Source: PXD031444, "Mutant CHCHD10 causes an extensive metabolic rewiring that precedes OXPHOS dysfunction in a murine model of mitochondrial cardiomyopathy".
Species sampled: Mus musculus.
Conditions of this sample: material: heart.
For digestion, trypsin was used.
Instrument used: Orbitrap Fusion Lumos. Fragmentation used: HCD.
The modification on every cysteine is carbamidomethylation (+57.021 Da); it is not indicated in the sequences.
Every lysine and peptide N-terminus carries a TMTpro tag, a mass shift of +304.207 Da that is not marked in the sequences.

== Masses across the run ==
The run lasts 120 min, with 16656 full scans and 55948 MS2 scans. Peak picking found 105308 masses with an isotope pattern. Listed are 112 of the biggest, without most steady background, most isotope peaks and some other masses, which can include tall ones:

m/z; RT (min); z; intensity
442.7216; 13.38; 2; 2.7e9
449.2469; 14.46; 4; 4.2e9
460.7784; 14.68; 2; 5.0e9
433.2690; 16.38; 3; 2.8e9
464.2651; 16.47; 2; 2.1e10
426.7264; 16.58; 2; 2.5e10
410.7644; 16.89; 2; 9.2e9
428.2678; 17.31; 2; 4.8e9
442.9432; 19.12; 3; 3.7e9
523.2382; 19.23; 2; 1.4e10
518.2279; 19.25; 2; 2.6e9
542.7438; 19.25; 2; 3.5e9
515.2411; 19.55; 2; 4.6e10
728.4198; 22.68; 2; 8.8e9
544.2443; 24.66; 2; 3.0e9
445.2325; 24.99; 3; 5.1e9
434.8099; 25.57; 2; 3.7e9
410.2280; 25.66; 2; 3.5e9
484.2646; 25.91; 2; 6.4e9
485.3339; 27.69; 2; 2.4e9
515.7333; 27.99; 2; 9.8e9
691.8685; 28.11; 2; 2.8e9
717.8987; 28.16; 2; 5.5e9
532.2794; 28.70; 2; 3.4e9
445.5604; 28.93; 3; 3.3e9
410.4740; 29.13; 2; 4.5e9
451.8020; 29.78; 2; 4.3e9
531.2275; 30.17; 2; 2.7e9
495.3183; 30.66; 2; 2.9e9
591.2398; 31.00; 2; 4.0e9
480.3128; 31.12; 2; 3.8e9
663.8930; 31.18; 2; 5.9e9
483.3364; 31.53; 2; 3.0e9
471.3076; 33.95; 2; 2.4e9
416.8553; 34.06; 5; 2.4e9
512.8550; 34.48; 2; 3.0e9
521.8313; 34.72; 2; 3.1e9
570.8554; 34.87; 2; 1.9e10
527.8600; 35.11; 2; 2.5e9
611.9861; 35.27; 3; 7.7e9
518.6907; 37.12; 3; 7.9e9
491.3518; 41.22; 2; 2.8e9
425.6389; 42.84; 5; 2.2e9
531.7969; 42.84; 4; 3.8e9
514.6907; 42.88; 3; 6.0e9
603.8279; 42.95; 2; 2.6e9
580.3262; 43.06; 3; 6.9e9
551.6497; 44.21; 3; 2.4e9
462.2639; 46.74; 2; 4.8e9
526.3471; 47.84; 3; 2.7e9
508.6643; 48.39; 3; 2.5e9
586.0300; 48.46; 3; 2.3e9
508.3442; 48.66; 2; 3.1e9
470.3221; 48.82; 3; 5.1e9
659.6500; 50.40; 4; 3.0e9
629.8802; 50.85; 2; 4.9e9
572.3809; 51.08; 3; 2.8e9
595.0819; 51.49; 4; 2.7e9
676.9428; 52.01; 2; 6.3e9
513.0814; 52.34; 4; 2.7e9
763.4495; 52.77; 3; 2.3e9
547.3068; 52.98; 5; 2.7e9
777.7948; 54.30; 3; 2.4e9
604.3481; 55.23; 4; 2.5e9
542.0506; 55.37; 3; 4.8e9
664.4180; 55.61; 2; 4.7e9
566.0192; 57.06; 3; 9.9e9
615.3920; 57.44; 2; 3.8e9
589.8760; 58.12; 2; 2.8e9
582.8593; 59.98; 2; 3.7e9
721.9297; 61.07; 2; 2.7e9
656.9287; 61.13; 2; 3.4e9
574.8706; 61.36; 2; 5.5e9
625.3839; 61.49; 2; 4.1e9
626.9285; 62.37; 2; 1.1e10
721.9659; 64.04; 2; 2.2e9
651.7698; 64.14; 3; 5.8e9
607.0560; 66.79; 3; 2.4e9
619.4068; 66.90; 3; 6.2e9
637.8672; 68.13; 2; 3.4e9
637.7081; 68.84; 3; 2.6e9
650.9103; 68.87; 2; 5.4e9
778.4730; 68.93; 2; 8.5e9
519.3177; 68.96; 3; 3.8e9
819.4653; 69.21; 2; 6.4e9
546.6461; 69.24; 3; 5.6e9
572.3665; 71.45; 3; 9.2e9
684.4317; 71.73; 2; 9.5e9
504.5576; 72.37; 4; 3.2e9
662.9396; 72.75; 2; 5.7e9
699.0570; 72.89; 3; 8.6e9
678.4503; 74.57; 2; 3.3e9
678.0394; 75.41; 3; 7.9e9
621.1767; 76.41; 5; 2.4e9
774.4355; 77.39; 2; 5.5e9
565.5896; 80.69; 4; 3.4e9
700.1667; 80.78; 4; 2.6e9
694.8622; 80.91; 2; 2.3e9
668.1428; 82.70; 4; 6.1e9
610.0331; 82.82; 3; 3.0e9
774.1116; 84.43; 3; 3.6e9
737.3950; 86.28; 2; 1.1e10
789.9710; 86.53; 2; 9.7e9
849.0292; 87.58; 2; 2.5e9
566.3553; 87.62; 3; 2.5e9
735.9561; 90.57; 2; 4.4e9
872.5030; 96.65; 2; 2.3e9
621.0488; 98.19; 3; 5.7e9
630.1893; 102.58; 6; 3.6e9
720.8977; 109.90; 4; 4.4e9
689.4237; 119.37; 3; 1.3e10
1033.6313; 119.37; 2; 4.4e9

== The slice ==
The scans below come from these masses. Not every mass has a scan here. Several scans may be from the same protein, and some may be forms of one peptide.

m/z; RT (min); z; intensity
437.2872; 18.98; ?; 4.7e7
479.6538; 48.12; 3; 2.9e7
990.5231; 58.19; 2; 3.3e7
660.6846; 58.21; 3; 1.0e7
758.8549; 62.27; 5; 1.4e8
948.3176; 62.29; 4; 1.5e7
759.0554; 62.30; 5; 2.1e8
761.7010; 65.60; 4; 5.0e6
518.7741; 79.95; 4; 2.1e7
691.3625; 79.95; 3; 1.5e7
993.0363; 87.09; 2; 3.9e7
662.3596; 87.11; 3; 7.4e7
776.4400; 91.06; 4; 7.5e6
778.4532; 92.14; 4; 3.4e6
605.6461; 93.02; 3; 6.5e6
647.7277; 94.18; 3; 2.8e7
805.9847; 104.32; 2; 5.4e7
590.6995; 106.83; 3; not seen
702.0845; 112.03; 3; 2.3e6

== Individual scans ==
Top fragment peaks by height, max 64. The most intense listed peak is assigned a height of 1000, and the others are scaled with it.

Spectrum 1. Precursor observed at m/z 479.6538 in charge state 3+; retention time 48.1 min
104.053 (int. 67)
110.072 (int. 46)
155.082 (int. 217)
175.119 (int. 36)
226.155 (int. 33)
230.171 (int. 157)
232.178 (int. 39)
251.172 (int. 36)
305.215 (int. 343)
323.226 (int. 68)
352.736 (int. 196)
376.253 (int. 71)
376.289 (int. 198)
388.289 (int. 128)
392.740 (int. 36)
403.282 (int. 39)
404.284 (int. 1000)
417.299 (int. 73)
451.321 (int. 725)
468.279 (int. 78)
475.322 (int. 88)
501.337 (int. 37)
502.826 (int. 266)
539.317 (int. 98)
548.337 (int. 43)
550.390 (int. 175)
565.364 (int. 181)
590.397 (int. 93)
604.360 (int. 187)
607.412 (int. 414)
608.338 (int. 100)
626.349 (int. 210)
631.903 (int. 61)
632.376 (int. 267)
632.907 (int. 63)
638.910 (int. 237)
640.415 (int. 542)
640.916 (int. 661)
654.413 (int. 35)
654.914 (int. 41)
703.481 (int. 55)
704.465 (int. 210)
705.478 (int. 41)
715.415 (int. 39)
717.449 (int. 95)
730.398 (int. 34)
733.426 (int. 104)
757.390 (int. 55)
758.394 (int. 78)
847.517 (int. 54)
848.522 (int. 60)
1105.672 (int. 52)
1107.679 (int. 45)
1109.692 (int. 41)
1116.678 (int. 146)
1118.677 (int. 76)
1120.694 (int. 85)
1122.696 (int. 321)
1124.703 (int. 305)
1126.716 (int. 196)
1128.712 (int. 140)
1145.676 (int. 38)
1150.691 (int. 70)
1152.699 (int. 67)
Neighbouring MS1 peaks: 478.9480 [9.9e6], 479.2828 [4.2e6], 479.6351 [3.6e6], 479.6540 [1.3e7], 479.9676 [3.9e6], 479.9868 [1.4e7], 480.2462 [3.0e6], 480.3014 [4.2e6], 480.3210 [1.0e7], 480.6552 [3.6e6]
Assignment: AVELLRK (85%); AVEIIRK (15%)
Marked peaks under the best match:
* 451.321 = y1
* 417.299 = y4²⁺
* 376.253 = b1
* 475.322 = b2
* 604.360 = b3
* 717.449 = b4
* 590.397 = y2-NH3
* 703.481 = y3-NH3
* 305.215 = whole tag
Looks chimeric with: VPMTPGVK (3+, m/z 479.63): b2 501.337, y2 550.390, y3 607.412, b3 632.376, y4 704.465, b4 733.426

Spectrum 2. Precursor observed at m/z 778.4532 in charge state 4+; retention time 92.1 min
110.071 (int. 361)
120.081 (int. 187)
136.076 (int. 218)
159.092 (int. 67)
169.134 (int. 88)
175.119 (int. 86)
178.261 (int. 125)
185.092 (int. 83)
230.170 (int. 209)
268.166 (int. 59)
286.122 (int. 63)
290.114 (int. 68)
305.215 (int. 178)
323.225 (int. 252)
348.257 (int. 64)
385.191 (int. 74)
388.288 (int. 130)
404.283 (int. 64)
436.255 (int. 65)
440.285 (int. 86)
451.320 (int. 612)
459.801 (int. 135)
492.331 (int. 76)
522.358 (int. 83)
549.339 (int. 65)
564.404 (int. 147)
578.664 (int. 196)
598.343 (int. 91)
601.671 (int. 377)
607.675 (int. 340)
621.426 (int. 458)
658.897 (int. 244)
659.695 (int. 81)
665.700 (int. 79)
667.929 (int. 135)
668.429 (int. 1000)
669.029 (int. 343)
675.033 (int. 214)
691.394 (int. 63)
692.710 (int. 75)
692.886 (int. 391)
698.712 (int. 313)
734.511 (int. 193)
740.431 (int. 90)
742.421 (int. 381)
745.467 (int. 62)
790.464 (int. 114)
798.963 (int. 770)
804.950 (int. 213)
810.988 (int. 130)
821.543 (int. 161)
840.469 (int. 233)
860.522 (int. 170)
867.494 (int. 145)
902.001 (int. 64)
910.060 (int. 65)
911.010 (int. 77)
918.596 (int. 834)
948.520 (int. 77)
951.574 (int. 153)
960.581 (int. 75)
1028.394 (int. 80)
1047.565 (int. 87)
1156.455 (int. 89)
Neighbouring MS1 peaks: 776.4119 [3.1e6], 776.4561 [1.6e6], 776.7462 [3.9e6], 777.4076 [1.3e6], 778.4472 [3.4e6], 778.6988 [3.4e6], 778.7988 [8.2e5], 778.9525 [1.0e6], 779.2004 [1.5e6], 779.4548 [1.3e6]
Assignment: none found

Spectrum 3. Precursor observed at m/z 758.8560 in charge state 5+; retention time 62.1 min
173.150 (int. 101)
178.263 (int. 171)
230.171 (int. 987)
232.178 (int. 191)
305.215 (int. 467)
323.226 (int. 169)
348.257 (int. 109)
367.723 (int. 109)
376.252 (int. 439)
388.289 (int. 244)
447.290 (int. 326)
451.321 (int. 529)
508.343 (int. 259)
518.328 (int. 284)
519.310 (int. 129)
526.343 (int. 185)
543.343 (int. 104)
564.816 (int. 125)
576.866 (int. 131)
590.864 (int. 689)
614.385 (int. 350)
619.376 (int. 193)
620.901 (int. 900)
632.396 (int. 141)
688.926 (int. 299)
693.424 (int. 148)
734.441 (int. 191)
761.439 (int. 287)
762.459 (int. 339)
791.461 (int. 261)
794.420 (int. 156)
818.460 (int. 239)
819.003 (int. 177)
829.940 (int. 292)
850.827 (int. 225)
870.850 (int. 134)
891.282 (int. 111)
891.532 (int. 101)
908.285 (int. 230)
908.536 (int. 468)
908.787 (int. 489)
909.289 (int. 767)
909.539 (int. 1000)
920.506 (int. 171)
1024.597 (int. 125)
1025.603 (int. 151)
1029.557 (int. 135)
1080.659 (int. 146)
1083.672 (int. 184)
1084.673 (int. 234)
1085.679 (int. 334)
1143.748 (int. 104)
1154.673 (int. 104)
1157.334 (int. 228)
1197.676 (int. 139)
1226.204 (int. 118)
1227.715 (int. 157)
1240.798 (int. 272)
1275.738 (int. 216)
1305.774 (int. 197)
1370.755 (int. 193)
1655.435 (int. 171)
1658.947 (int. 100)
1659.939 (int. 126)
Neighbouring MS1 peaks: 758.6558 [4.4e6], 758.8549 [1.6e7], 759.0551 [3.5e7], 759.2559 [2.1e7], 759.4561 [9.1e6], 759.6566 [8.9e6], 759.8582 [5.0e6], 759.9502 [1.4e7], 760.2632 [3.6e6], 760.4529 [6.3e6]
Assignment: AAATKEPVFIPRPGITYEPPKYK (99%)
Marked peaks:
* 451.321 = y1
* 614.385 = y2
* 1143.748 = y4
* 1240.798 = y5
* 620.901 = y5²⁺
* 1305.774 = y17²⁺
* 870.850 = y17³⁺
* 376.252 = b1
* 447.290 = b2
* 518.328 = b3
* 619.376 = b4
* 526.343 = b5²⁺
* 590.864 = b6²⁺
* 688.926 = b8²⁺
* 762.459 = b9²⁺
* 819.003 = b10²⁺
* 1275.738 = b18²⁺
* 850.827 = b18³⁺
* 348.257 = a1
* 693.424 = internal PKY
* 734.441 = internal ATKE
* 305.215 = whole tag

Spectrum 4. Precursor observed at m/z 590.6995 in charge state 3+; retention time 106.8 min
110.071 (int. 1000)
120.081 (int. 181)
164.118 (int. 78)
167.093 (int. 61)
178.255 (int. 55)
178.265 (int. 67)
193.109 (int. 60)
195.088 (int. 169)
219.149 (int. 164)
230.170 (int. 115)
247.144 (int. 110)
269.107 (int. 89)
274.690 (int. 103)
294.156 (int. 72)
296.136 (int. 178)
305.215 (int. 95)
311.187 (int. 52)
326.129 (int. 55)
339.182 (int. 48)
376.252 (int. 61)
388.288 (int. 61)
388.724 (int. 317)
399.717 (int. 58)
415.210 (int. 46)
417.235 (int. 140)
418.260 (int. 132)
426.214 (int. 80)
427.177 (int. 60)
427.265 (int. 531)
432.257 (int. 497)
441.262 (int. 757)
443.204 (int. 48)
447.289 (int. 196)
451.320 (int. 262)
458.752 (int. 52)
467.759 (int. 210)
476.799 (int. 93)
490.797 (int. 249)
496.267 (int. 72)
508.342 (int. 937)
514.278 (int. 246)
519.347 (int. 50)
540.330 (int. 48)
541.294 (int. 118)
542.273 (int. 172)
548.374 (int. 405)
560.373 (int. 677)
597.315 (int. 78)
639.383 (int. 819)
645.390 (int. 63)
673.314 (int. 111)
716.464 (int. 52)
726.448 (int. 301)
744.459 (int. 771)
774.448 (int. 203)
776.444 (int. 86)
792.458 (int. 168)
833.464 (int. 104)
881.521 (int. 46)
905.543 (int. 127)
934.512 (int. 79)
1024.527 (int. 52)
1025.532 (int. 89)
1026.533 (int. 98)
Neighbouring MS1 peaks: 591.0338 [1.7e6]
Assignment: TLWSLVAFPK (90%)
Marked peaks:
* 451.320 = y1
* 548.374 = y2
* 274.690 = y2²⁺
* 519.347 = b2
* 792.458 = b4
* 905.543 = b5
* 774.448 = b4-H2O
* 120.081 = immonium F
* 305.215 = whole tag

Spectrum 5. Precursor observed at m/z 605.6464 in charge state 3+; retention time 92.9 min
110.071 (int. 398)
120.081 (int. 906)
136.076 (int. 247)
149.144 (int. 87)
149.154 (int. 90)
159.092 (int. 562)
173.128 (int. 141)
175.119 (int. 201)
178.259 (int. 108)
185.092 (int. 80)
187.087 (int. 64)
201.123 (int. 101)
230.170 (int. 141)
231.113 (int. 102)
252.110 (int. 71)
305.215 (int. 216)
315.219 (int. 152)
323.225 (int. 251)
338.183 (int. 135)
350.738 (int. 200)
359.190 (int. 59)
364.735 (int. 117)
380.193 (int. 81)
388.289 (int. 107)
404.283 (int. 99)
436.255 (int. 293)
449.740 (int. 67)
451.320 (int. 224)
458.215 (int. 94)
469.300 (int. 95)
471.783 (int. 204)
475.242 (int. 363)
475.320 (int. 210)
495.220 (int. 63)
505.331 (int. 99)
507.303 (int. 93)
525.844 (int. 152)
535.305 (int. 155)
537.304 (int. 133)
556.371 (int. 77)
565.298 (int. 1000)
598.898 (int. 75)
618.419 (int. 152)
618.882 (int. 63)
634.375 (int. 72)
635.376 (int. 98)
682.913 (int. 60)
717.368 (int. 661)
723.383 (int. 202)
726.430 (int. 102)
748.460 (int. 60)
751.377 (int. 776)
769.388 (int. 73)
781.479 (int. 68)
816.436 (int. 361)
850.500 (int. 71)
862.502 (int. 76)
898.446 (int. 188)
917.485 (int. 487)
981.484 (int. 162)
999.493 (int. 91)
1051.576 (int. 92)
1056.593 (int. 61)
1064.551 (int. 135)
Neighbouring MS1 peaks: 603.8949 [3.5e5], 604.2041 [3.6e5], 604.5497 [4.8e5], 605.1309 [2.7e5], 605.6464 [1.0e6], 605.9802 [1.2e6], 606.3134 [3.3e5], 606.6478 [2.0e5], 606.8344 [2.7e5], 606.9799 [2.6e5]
Assignment: MEWFTVLEHYR (99%)
Marked peaks:
* 175.119 = y1
* 338.183 = y2
* 475.242 = y3
* 717.368 = y5
* 359.190 = y5²⁺
* 816.436 = y6
* 917.485 = y7
* 1064.551 = y8
* 436.255 = b1
* 565.298 = b2
* 751.377 = b3
* 898.446 = b4
* 999.493 = b5
* 458.215 = y3-NH3
* 981.484 = b5-H2O
* 537.304 = a2
* 723.383 = a3
* 173.128 = internal TV-CO
* 201.123 = internal TV
* 380.193 = internal LEH
* 110.071 = immonium H
* 120.081 = immonium F
* 136.076 = immonium Y
* 159.092 = immonium W
* 305.215 = whole tag

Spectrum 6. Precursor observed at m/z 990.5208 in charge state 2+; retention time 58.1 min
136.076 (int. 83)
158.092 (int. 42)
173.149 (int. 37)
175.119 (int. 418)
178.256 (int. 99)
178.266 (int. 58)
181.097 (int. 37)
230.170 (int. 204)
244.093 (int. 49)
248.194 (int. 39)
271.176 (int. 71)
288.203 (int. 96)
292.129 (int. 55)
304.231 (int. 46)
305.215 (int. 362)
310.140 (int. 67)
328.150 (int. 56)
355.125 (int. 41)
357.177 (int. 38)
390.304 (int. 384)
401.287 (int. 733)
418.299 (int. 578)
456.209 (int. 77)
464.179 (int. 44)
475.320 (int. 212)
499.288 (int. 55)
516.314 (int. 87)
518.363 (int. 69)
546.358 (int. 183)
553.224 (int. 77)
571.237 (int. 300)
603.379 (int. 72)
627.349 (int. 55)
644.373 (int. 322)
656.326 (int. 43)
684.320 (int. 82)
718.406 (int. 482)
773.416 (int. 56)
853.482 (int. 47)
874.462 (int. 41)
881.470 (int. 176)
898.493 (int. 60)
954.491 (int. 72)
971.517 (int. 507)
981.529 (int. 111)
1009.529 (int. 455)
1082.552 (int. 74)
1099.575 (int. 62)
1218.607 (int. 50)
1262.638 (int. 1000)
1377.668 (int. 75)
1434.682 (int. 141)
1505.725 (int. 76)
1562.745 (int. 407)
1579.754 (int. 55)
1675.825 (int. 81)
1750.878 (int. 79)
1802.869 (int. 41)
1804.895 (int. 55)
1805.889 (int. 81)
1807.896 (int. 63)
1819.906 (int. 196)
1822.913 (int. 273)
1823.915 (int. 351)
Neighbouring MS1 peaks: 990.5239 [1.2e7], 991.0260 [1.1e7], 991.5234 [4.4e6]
Assignment: IGAGDYQPTEQDILR (99%)
Marked peaks:
* 175.119 = y1
* 288.203 = y2
* 401.287 = y3
* 516.314 = y4
* 644.373 = y5
* 773.416 = y6
* 874.462 = y7
* 971.517 = y8
* 1099.575 = y9
* 1262.638 = y10
* 1377.668 = y11
* 1434.682 = y12
* 1505.725 = y13
* 1562.745 = y14
* 418.299 = b1
* 475.320 = b2
* 546.358 = b3
* 603.379 = b4
* 718.406 = b5
* 881.470 = b6
* 1009.529 = b7
* 1579.754 = b12
* 158.092 = y1-NH3
* 271.176 = y2-NH3
* 499.288 = y4-NH3
* 627.349 = y5-NH3
* 954.491 = y8-NH3
* 1082.552 = y9-NH3
* 1675.825 = b13-NH3
* 390.304 = a1
* 518.363 = a3
* 981.529 = a7
* 244.093 = internal QD
* 292.129 = internal YQ
* 310.140 = internal PTE-H2O
* 328.150 = internal PTE
* 357.177 = internal QDI
* 456.209 = internal QPTE
* 464.179 = internal GDYQ
* 571.237 = internal PTEQD
* 684.320 = internal PTEQDI
* 136.076 = immonium Y
* 305.215 = whole tag

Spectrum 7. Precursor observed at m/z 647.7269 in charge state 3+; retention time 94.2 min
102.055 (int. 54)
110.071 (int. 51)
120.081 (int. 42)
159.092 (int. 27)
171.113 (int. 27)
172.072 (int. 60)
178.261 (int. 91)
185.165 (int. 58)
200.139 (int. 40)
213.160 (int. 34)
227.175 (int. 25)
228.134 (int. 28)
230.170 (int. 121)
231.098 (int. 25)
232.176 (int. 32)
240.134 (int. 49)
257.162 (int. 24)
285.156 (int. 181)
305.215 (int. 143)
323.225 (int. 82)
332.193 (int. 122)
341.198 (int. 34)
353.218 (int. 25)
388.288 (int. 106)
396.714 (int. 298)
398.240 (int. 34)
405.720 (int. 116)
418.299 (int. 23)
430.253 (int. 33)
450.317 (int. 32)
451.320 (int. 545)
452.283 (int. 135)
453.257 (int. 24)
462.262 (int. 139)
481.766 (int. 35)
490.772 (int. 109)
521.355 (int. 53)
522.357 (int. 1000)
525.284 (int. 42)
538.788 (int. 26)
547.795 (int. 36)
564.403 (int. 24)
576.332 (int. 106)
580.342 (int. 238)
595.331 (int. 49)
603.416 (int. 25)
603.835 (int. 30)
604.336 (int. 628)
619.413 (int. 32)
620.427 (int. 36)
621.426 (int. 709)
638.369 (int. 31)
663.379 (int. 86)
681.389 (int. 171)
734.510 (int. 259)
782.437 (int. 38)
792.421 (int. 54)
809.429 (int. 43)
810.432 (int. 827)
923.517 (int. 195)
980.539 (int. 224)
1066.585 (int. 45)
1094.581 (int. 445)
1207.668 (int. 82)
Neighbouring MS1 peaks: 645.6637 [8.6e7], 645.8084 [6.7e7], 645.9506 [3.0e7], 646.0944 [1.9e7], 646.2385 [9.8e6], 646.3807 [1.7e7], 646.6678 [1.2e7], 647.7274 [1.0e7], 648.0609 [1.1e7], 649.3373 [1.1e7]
Assignment: FQTELGNLLVAK (99%)
Marked peaks:
* 451.320 = y1
* 522.357 = y2
* 621.426 = y3
* 734.510 = y4
* 452.283 = b1
* 580.342 = b2
* 681.389 = b3
* 810.432 = b4
* 923.517 = b5
* 980.539 = b6
* 1094.581 = b7
* 1207.668 = b8
* 603.416 = y3-H2O
* 663.379 = b3-H2O
* 792.421 = b4-H2O
* 782.437 = a4
* 1066.585 = a7
* 171.113 = internal LG
* 172.072 = internal GN
* 185.165 = internal LV-CO
* 200.139 = internal NL-CO
* 213.160 = internal LV
* 227.175 = internal LL
* 228.134 = internal NL
* 231.098 = internal TE
* 285.156 = internal LGN
* 398.240 = internal LGNL
* 102.055 = immonium E
* 120.081 = immonium F
* 305.215 = whole tag

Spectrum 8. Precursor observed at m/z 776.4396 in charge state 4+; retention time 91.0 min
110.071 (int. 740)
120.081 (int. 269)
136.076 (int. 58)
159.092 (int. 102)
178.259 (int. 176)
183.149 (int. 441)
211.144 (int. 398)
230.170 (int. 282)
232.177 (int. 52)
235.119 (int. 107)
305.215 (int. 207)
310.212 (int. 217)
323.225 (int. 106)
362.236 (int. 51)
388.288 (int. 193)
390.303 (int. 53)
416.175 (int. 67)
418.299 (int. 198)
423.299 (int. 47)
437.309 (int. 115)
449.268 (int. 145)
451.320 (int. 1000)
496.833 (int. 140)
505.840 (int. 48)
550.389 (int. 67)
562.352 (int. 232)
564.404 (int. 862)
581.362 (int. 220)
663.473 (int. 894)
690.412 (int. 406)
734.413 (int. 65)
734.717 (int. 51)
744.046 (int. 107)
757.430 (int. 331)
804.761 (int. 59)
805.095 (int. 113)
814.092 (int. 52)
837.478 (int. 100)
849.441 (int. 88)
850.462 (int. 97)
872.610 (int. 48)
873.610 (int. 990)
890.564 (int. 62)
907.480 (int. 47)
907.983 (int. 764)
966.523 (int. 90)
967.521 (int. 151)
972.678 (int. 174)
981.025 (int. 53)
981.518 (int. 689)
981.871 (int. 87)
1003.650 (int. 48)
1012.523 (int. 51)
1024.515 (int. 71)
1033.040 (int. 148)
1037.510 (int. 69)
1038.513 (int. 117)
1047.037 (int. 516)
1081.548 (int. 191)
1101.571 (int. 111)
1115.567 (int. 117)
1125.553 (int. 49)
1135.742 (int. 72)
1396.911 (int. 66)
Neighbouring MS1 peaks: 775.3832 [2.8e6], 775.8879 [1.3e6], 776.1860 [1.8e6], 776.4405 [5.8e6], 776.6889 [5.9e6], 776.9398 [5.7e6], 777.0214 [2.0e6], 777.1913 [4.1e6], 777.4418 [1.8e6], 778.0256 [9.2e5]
Assignment: GSLQFEDKWDFMHPIVLK (99%)
Marked peaks:
* 451.320 = y1
* 564.404 = y2
* 663.473 = y3
* 873.610 = y5
* 437.309 = y5²⁺
* 505.840 = y6²⁺
* 362.236 = b1
* 449.268 = b2
* 562.352 = b3
* 690.412 = b4
* 837.478 = b5
* 966.523 = b6
* 1081.548 = b7
* 757.430 = b8²⁺
* 850.462 = b9²⁺
* 907.983 = b10²⁺
* 981.518 = b11²⁺
* 1047.037 = b12²⁺
* 1115.567 = b13²⁺
* 744.046 = b13³⁺
* 814.092 = b15³⁺
* 183.149 = internal PI-CO
* 211.144 = internal PI
* 235.119 = internal HP
* 310.212 = internal PIV
* 416.175 = internal FMH
* 423.299 = internal PIVL
* 734.413 = internal DKW
* 849.441 = internal DKWD
* 110.071 = immonium H
* 120.081 = immonium F
* 159.092 = immonium W
* 305.215 = whole tag

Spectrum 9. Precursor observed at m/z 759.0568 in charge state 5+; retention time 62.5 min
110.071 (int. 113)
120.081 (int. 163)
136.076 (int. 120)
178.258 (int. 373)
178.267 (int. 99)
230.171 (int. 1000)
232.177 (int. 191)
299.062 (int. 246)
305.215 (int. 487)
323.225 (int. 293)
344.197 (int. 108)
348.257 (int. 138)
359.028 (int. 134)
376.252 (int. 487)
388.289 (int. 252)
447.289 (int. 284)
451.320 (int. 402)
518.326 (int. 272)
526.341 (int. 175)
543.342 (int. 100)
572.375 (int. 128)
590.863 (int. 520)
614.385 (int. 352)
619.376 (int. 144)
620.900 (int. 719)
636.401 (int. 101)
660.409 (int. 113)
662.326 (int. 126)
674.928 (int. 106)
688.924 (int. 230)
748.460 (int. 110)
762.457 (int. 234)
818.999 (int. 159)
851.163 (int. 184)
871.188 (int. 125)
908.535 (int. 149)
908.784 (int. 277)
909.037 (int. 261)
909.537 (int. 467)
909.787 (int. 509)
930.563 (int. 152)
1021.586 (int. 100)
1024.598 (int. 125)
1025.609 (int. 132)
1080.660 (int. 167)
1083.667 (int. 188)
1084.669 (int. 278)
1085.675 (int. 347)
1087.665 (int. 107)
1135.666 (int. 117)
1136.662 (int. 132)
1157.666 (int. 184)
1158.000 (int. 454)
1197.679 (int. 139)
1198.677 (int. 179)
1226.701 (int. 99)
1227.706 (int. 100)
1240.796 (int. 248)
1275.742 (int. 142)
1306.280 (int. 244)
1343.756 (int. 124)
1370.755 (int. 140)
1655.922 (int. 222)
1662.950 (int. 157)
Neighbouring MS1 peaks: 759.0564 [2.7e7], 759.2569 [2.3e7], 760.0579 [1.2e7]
Assignment: AAATKEPVFIPRPGITYEPPKYK picked at isotope +1 (90%)
Marked peaks:
* 451.320 = y1
* 614.385 = y2
* 572.375 = y4²⁺
* 1240.796 = y5
* 620.900 = y5²⁺
* 376.252 = b1
* 447.289 = b2
* 518.326 = b3
* 619.376 = b4
* 526.341 = b5²⁺
* 590.863 = b6²⁺
* 688.924 = b8²⁺
* 762.457 = b9²⁺
* 818.999 = b10²⁺
* 1275.742 = b18²⁺
* 348.257 = a1
* 344.197 = internal PVF
* 120.081 = immonium F
* 136.076 = immonium Y
* 305.215 = whole tag

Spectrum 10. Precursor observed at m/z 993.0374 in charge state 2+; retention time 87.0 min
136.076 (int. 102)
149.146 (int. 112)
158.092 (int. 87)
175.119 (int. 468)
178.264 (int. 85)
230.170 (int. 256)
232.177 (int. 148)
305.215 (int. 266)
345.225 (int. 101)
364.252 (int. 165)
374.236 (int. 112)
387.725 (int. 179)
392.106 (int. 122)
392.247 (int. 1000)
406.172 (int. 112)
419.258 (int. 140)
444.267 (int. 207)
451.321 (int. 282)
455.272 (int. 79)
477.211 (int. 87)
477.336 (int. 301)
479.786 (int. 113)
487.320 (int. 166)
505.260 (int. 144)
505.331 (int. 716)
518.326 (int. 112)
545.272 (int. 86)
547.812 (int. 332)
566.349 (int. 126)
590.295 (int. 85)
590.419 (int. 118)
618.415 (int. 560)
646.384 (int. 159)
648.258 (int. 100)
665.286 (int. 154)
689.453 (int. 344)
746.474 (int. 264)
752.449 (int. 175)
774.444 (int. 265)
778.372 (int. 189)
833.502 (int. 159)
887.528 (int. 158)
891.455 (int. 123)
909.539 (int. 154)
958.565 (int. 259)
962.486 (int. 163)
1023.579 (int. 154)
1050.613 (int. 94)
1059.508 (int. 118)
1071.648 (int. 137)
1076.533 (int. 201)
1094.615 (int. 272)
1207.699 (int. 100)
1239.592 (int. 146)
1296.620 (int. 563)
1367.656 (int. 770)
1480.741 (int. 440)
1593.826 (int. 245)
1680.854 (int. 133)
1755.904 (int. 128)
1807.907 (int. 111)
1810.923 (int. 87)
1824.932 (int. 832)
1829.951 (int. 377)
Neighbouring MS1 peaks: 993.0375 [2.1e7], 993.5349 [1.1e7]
Assignment: SIIAGYNAILCCAVR (99%)
Marked peaks:
* 175.119 = y1
* 345.225 = y3
* 505.260 = y4
* 665.286 = y5
* 778.372 = y6
* 891.455 = y7
* 962.486 = y8
* 1076.533 = y9
* 1239.592 = y10
* 1296.620 = y11
* 1367.656 = y12
* 1480.741 = y13
* 1593.826 = y14
* 392.247 = b1
* 505.331 = b2
* 618.415 = b3
* 689.453 = b4
* 746.474 = b5
* 909.539 = b6
* 1023.579 = b7
* 1094.615 = b8
* 1207.699 = b9
* 158.092 = y1-NH3
* 648.258 = y5-NH3
* 1059.508 = y9-NH3
* 487.320 = b2-H2O
* 364.252 = a1
* 477.336 = a2
* 590.419 = a3
* 392.106 = internal CCA
* 406.172 = internal AGYN
* 136.076 = immonium Y
* 305.215 = whole tag

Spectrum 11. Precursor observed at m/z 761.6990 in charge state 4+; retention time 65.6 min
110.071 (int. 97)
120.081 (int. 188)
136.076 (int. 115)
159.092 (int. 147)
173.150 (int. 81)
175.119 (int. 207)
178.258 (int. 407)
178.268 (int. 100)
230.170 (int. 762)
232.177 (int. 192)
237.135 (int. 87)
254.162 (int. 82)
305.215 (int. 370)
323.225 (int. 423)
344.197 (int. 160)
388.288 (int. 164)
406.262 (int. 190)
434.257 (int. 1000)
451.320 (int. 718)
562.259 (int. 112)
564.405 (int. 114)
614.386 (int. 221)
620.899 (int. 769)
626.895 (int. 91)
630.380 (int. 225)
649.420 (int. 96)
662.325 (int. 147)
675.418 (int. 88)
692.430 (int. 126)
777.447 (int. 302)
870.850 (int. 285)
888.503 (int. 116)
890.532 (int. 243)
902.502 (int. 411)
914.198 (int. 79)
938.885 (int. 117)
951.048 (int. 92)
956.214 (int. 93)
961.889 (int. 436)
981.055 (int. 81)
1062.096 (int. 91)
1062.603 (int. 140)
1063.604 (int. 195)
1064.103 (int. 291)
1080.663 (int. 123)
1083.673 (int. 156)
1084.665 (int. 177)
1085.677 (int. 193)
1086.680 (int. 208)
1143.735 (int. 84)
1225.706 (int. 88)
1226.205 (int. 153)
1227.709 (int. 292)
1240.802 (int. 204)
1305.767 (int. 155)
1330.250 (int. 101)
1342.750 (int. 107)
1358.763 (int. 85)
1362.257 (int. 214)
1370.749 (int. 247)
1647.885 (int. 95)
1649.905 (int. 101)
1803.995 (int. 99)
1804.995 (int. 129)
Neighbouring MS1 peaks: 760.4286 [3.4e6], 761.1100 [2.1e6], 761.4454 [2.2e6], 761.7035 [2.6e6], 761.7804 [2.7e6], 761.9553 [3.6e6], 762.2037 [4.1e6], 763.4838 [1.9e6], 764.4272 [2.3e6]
Relative to scan 3, the neutral mass is about 746.48 Da lighter. The peaks in common include that scan's y1, y2, y4, y5, y5²⁺, y17²⁺ and y17³⁺. Shifted by that mass, divided by the ion's charge: scan 3's b18²⁺ to 902.502 (b13²⁺ here).
Assignment: EPVFIPRPGITYEPPKYK (99%)
Marked peaks:
* 451.320 = y1
* 614.386 = y2
* 1143.735 = y4
* 1240.802 = y5
* 620.899 = y5²⁺
* 951.048 = y11²⁺
* 1305.767 = y17²⁺
* 870.850 = y17³⁺
* 434.257 = b1
* 630.380 = b3
* 777.447 = b4
* 890.532 = b5
* 1803.995 = b13
* 902.502 = b13²⁺
* 406.262 = a1
* 344.197 = internal PVF
* 120.081 = immonium F
* 136.076 = immonium Y
* 305.215 = whole tag
* 1804.995 = b13 isotope

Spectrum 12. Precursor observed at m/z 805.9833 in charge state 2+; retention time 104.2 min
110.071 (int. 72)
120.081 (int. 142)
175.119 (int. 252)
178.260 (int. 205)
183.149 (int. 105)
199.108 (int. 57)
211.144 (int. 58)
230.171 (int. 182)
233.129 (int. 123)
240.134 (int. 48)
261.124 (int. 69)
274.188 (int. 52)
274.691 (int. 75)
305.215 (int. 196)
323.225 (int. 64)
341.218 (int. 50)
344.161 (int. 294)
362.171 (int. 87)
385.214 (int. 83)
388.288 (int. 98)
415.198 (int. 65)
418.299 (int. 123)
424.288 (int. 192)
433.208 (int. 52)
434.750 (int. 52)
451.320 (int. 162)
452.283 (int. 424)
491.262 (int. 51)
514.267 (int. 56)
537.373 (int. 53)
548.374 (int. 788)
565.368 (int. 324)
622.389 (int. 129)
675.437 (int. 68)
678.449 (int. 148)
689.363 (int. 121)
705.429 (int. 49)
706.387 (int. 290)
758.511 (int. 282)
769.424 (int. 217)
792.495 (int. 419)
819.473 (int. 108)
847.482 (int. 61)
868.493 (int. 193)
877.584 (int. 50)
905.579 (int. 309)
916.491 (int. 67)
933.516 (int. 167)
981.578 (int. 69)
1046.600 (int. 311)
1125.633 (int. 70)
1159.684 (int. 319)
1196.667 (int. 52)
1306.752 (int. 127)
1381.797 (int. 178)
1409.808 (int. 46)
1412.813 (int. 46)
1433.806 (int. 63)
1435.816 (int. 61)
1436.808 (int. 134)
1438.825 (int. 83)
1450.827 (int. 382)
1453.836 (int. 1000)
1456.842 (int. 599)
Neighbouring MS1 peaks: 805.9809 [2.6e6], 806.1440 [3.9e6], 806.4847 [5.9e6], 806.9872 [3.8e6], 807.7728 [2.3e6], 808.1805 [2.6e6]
Assignment: FILNLPTFSVR (99%)
Marked peaks:
* 175.119 = y1
* 274.188 = y2
* 706.387 = y6
* 819.473 = y7
* 933.516 = y8
* 1046.600 = y9
* 1159.684 = y10
* 452.283 = b1
* 565.368 = b2
* 678.449 = b3
* 792.495 = b4
* 905.579 = b5
* 491.262 = y4-NH3
* 689.363 = y6-NH3
* 916.491 = y8-NH3
* 424.288 = a1
* 537.373 = a2
* 877.584 = a5
* 341.218 = internal ILN
* 433.208 = internal PTFS
* 120.081 = immonium F
* 305.215 = whole tag
Looks chimeric with: LFGM[Oxidation]VLGSAPYTVPLPK (3+, m/z 805.48): y1 451.320, y2 548.374, b3 622.389, y4 758.511, b4 769.424, b5 868.493, b6 981.578, b8 1125.633, b9 1196.667

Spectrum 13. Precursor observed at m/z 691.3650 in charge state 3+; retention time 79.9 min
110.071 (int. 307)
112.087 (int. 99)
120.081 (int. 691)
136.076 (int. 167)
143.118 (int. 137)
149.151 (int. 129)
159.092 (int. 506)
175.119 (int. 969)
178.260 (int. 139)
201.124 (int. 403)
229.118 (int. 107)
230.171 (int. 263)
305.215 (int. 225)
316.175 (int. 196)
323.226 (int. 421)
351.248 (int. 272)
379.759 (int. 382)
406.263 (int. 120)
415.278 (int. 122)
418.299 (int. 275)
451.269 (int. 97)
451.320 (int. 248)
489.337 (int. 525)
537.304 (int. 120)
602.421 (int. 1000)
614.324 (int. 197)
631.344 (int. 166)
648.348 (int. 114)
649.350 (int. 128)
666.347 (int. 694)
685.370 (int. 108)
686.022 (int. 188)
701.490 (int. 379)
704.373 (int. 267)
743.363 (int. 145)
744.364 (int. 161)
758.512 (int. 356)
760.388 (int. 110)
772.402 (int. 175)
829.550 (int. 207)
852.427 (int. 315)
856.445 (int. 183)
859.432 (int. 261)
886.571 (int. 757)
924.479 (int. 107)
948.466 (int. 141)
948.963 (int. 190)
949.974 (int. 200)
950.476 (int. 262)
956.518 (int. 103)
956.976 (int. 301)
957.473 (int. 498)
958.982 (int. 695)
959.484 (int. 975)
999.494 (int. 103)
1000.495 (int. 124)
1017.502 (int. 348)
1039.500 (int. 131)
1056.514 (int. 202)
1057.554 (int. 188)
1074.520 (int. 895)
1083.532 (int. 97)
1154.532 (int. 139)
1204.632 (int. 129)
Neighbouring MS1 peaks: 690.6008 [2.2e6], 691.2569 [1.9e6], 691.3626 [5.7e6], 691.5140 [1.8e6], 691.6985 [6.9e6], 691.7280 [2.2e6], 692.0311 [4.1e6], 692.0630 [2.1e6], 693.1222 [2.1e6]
Assignment: TMEWFTVLEHYRR (99%)
Marked peaks:
* 175.119 = y1
* 631.344 = y4
* 316.175 = y4²⁺
* 760.388 = y5
* 406.263 = b1
* 537.304 = b2
* 666.347 = b3
* 852.427 = b4
* 999.494 = b5
* 743.363 = y5-NH3
* 856.445 = y6-NH3
* 110.071 = immonium H
* 112.087 = immonium R-NH3
* 120.081 = immonium F
* 136.076 = immonium Y
* 159.092 = immonium W
* 305.215 = whole tag
* 1000.495 = b5 isotope

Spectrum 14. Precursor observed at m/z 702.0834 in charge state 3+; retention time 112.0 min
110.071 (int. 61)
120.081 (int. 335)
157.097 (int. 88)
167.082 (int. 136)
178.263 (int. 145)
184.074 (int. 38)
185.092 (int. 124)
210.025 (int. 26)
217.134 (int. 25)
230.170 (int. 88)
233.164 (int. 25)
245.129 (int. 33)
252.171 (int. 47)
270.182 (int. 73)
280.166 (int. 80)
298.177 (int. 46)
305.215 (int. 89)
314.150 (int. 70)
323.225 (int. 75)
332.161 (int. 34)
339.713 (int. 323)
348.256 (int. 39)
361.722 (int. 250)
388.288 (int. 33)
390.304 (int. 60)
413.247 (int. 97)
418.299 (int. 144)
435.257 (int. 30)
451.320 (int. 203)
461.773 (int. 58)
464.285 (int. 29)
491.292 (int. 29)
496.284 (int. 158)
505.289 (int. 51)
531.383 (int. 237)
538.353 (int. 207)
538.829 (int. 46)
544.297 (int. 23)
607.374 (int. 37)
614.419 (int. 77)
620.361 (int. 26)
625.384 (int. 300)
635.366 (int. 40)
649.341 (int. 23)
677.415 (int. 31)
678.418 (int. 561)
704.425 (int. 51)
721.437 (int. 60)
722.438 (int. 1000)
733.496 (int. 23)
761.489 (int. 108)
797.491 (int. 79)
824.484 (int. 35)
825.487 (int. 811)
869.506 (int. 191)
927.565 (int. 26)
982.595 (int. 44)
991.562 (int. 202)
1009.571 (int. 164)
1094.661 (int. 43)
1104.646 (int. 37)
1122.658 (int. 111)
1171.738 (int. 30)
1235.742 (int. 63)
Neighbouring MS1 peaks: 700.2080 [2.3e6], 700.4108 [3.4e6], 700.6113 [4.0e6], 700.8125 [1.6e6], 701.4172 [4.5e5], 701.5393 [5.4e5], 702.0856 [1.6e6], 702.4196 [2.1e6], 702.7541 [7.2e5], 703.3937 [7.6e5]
Assignment: IIM[Oxidation]FPSILFPSSK (99%)
Marked peaks:
* 451.320 = y1
* 538.353 = y2
* 625.384 = y3
* 722.438 = y4
* 361.722 = y4²⁺
* 869.506 = y5
* 435.257 = y5²⁺
* 982.595 = y6
* 418.299 = b1
* 531.383 = b2
* 678.418 = b3
* 825.487 = b4
* 1009.571 = b6
* 1122.658 = b7
* 1235.742 = b8
* 607.374 = y3-H2O
* 704.425 = y4-H2O
* 614.419 = b3-CH4SO
* 761.489 = b4-CH4SO
* 991.562 = b6-H2O
* 1104.646 = b7-H2O
* 1171.738 = b8-CH4SO
* 390.304 = a1
* 797.491 = a4
* 1094.661 = a7
* 157.097 = internal PS-CO
* 167.082 = internal PS-H2O
* 185.092 = internal PS
* 217.134 = internal FP-CO
* 245.129 = internal FP
* 280.166 = internal PSI-H2O
* 298.177 = internal PSI
* 314.150 = internal FPS-H2O
* 332.161 = internal FPS
* 120.081 = immonium F
* 305.215 = whole tag

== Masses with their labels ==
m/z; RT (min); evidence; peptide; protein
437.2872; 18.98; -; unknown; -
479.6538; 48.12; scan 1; AVELLRK; Psmb2 (or a close relative)
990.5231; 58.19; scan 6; IGAGDYQPTEQDILR; Gnao1
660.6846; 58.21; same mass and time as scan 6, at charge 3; IGAGDYQPTEQDILR; Gnao1
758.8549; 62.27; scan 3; AAATKEPVFIPRPGITYEPPKYK; Mybpc3
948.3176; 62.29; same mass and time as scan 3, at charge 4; AAATKEPVFIPRPGITYEPPKYK; Mybpc3
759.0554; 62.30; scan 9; AAATKEPVFIPRPGITYEPPKYK picked at isotope +1; Mybpc3
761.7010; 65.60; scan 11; EPVFIPRPGITYEPPKYK; Mybpc3
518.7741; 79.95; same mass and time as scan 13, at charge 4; TMEWFTVLEHYRR; Mybpc3
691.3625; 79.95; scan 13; TMEWFTVLEHYRR; Mybpc3
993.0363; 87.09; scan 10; SIIAGYNAILCCAVR; Mybpc3
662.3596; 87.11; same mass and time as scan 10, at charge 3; SIIAGYNAILCCAVR; Mybpc3
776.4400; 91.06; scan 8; GSLQFEDKWDFMHPIVLK; Cul5
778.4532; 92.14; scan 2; unknown; -
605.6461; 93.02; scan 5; MEWFTVLEHYR; Mybpc3
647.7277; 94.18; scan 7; FQTELGNLLVAK; Gbp2
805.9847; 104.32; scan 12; FILNLPTFSVR; Psmb2
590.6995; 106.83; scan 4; TLWSLVAFPK; Cul5
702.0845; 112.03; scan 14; IIM[Oxidation]FPSILFPSSK; Mtatp6

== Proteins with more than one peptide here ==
- Scans 1 and 12: 2 peptides of Proteasome subunit beta type-2 (Psmb2, Q9R1P3). These scans cover residues 156-162 and 171-181 of its 201 residues. 1 of the peptides could also come from a close relative.
- Scans 3, 5, 9, 10, 11 and 13: 5 peptides of Myosin-binding protein C, cardiac-type (Mybpc3, O70468). These scans cover residues 1105-1117, 1147-1169 and 1187-1201 of its 1270 residues.
- Scans 4 and 8: 2 peptides of Cullin-5 (Cul5, Q9D5V5). These scans cover residues 11-28 and 633-642 of its 780 residues.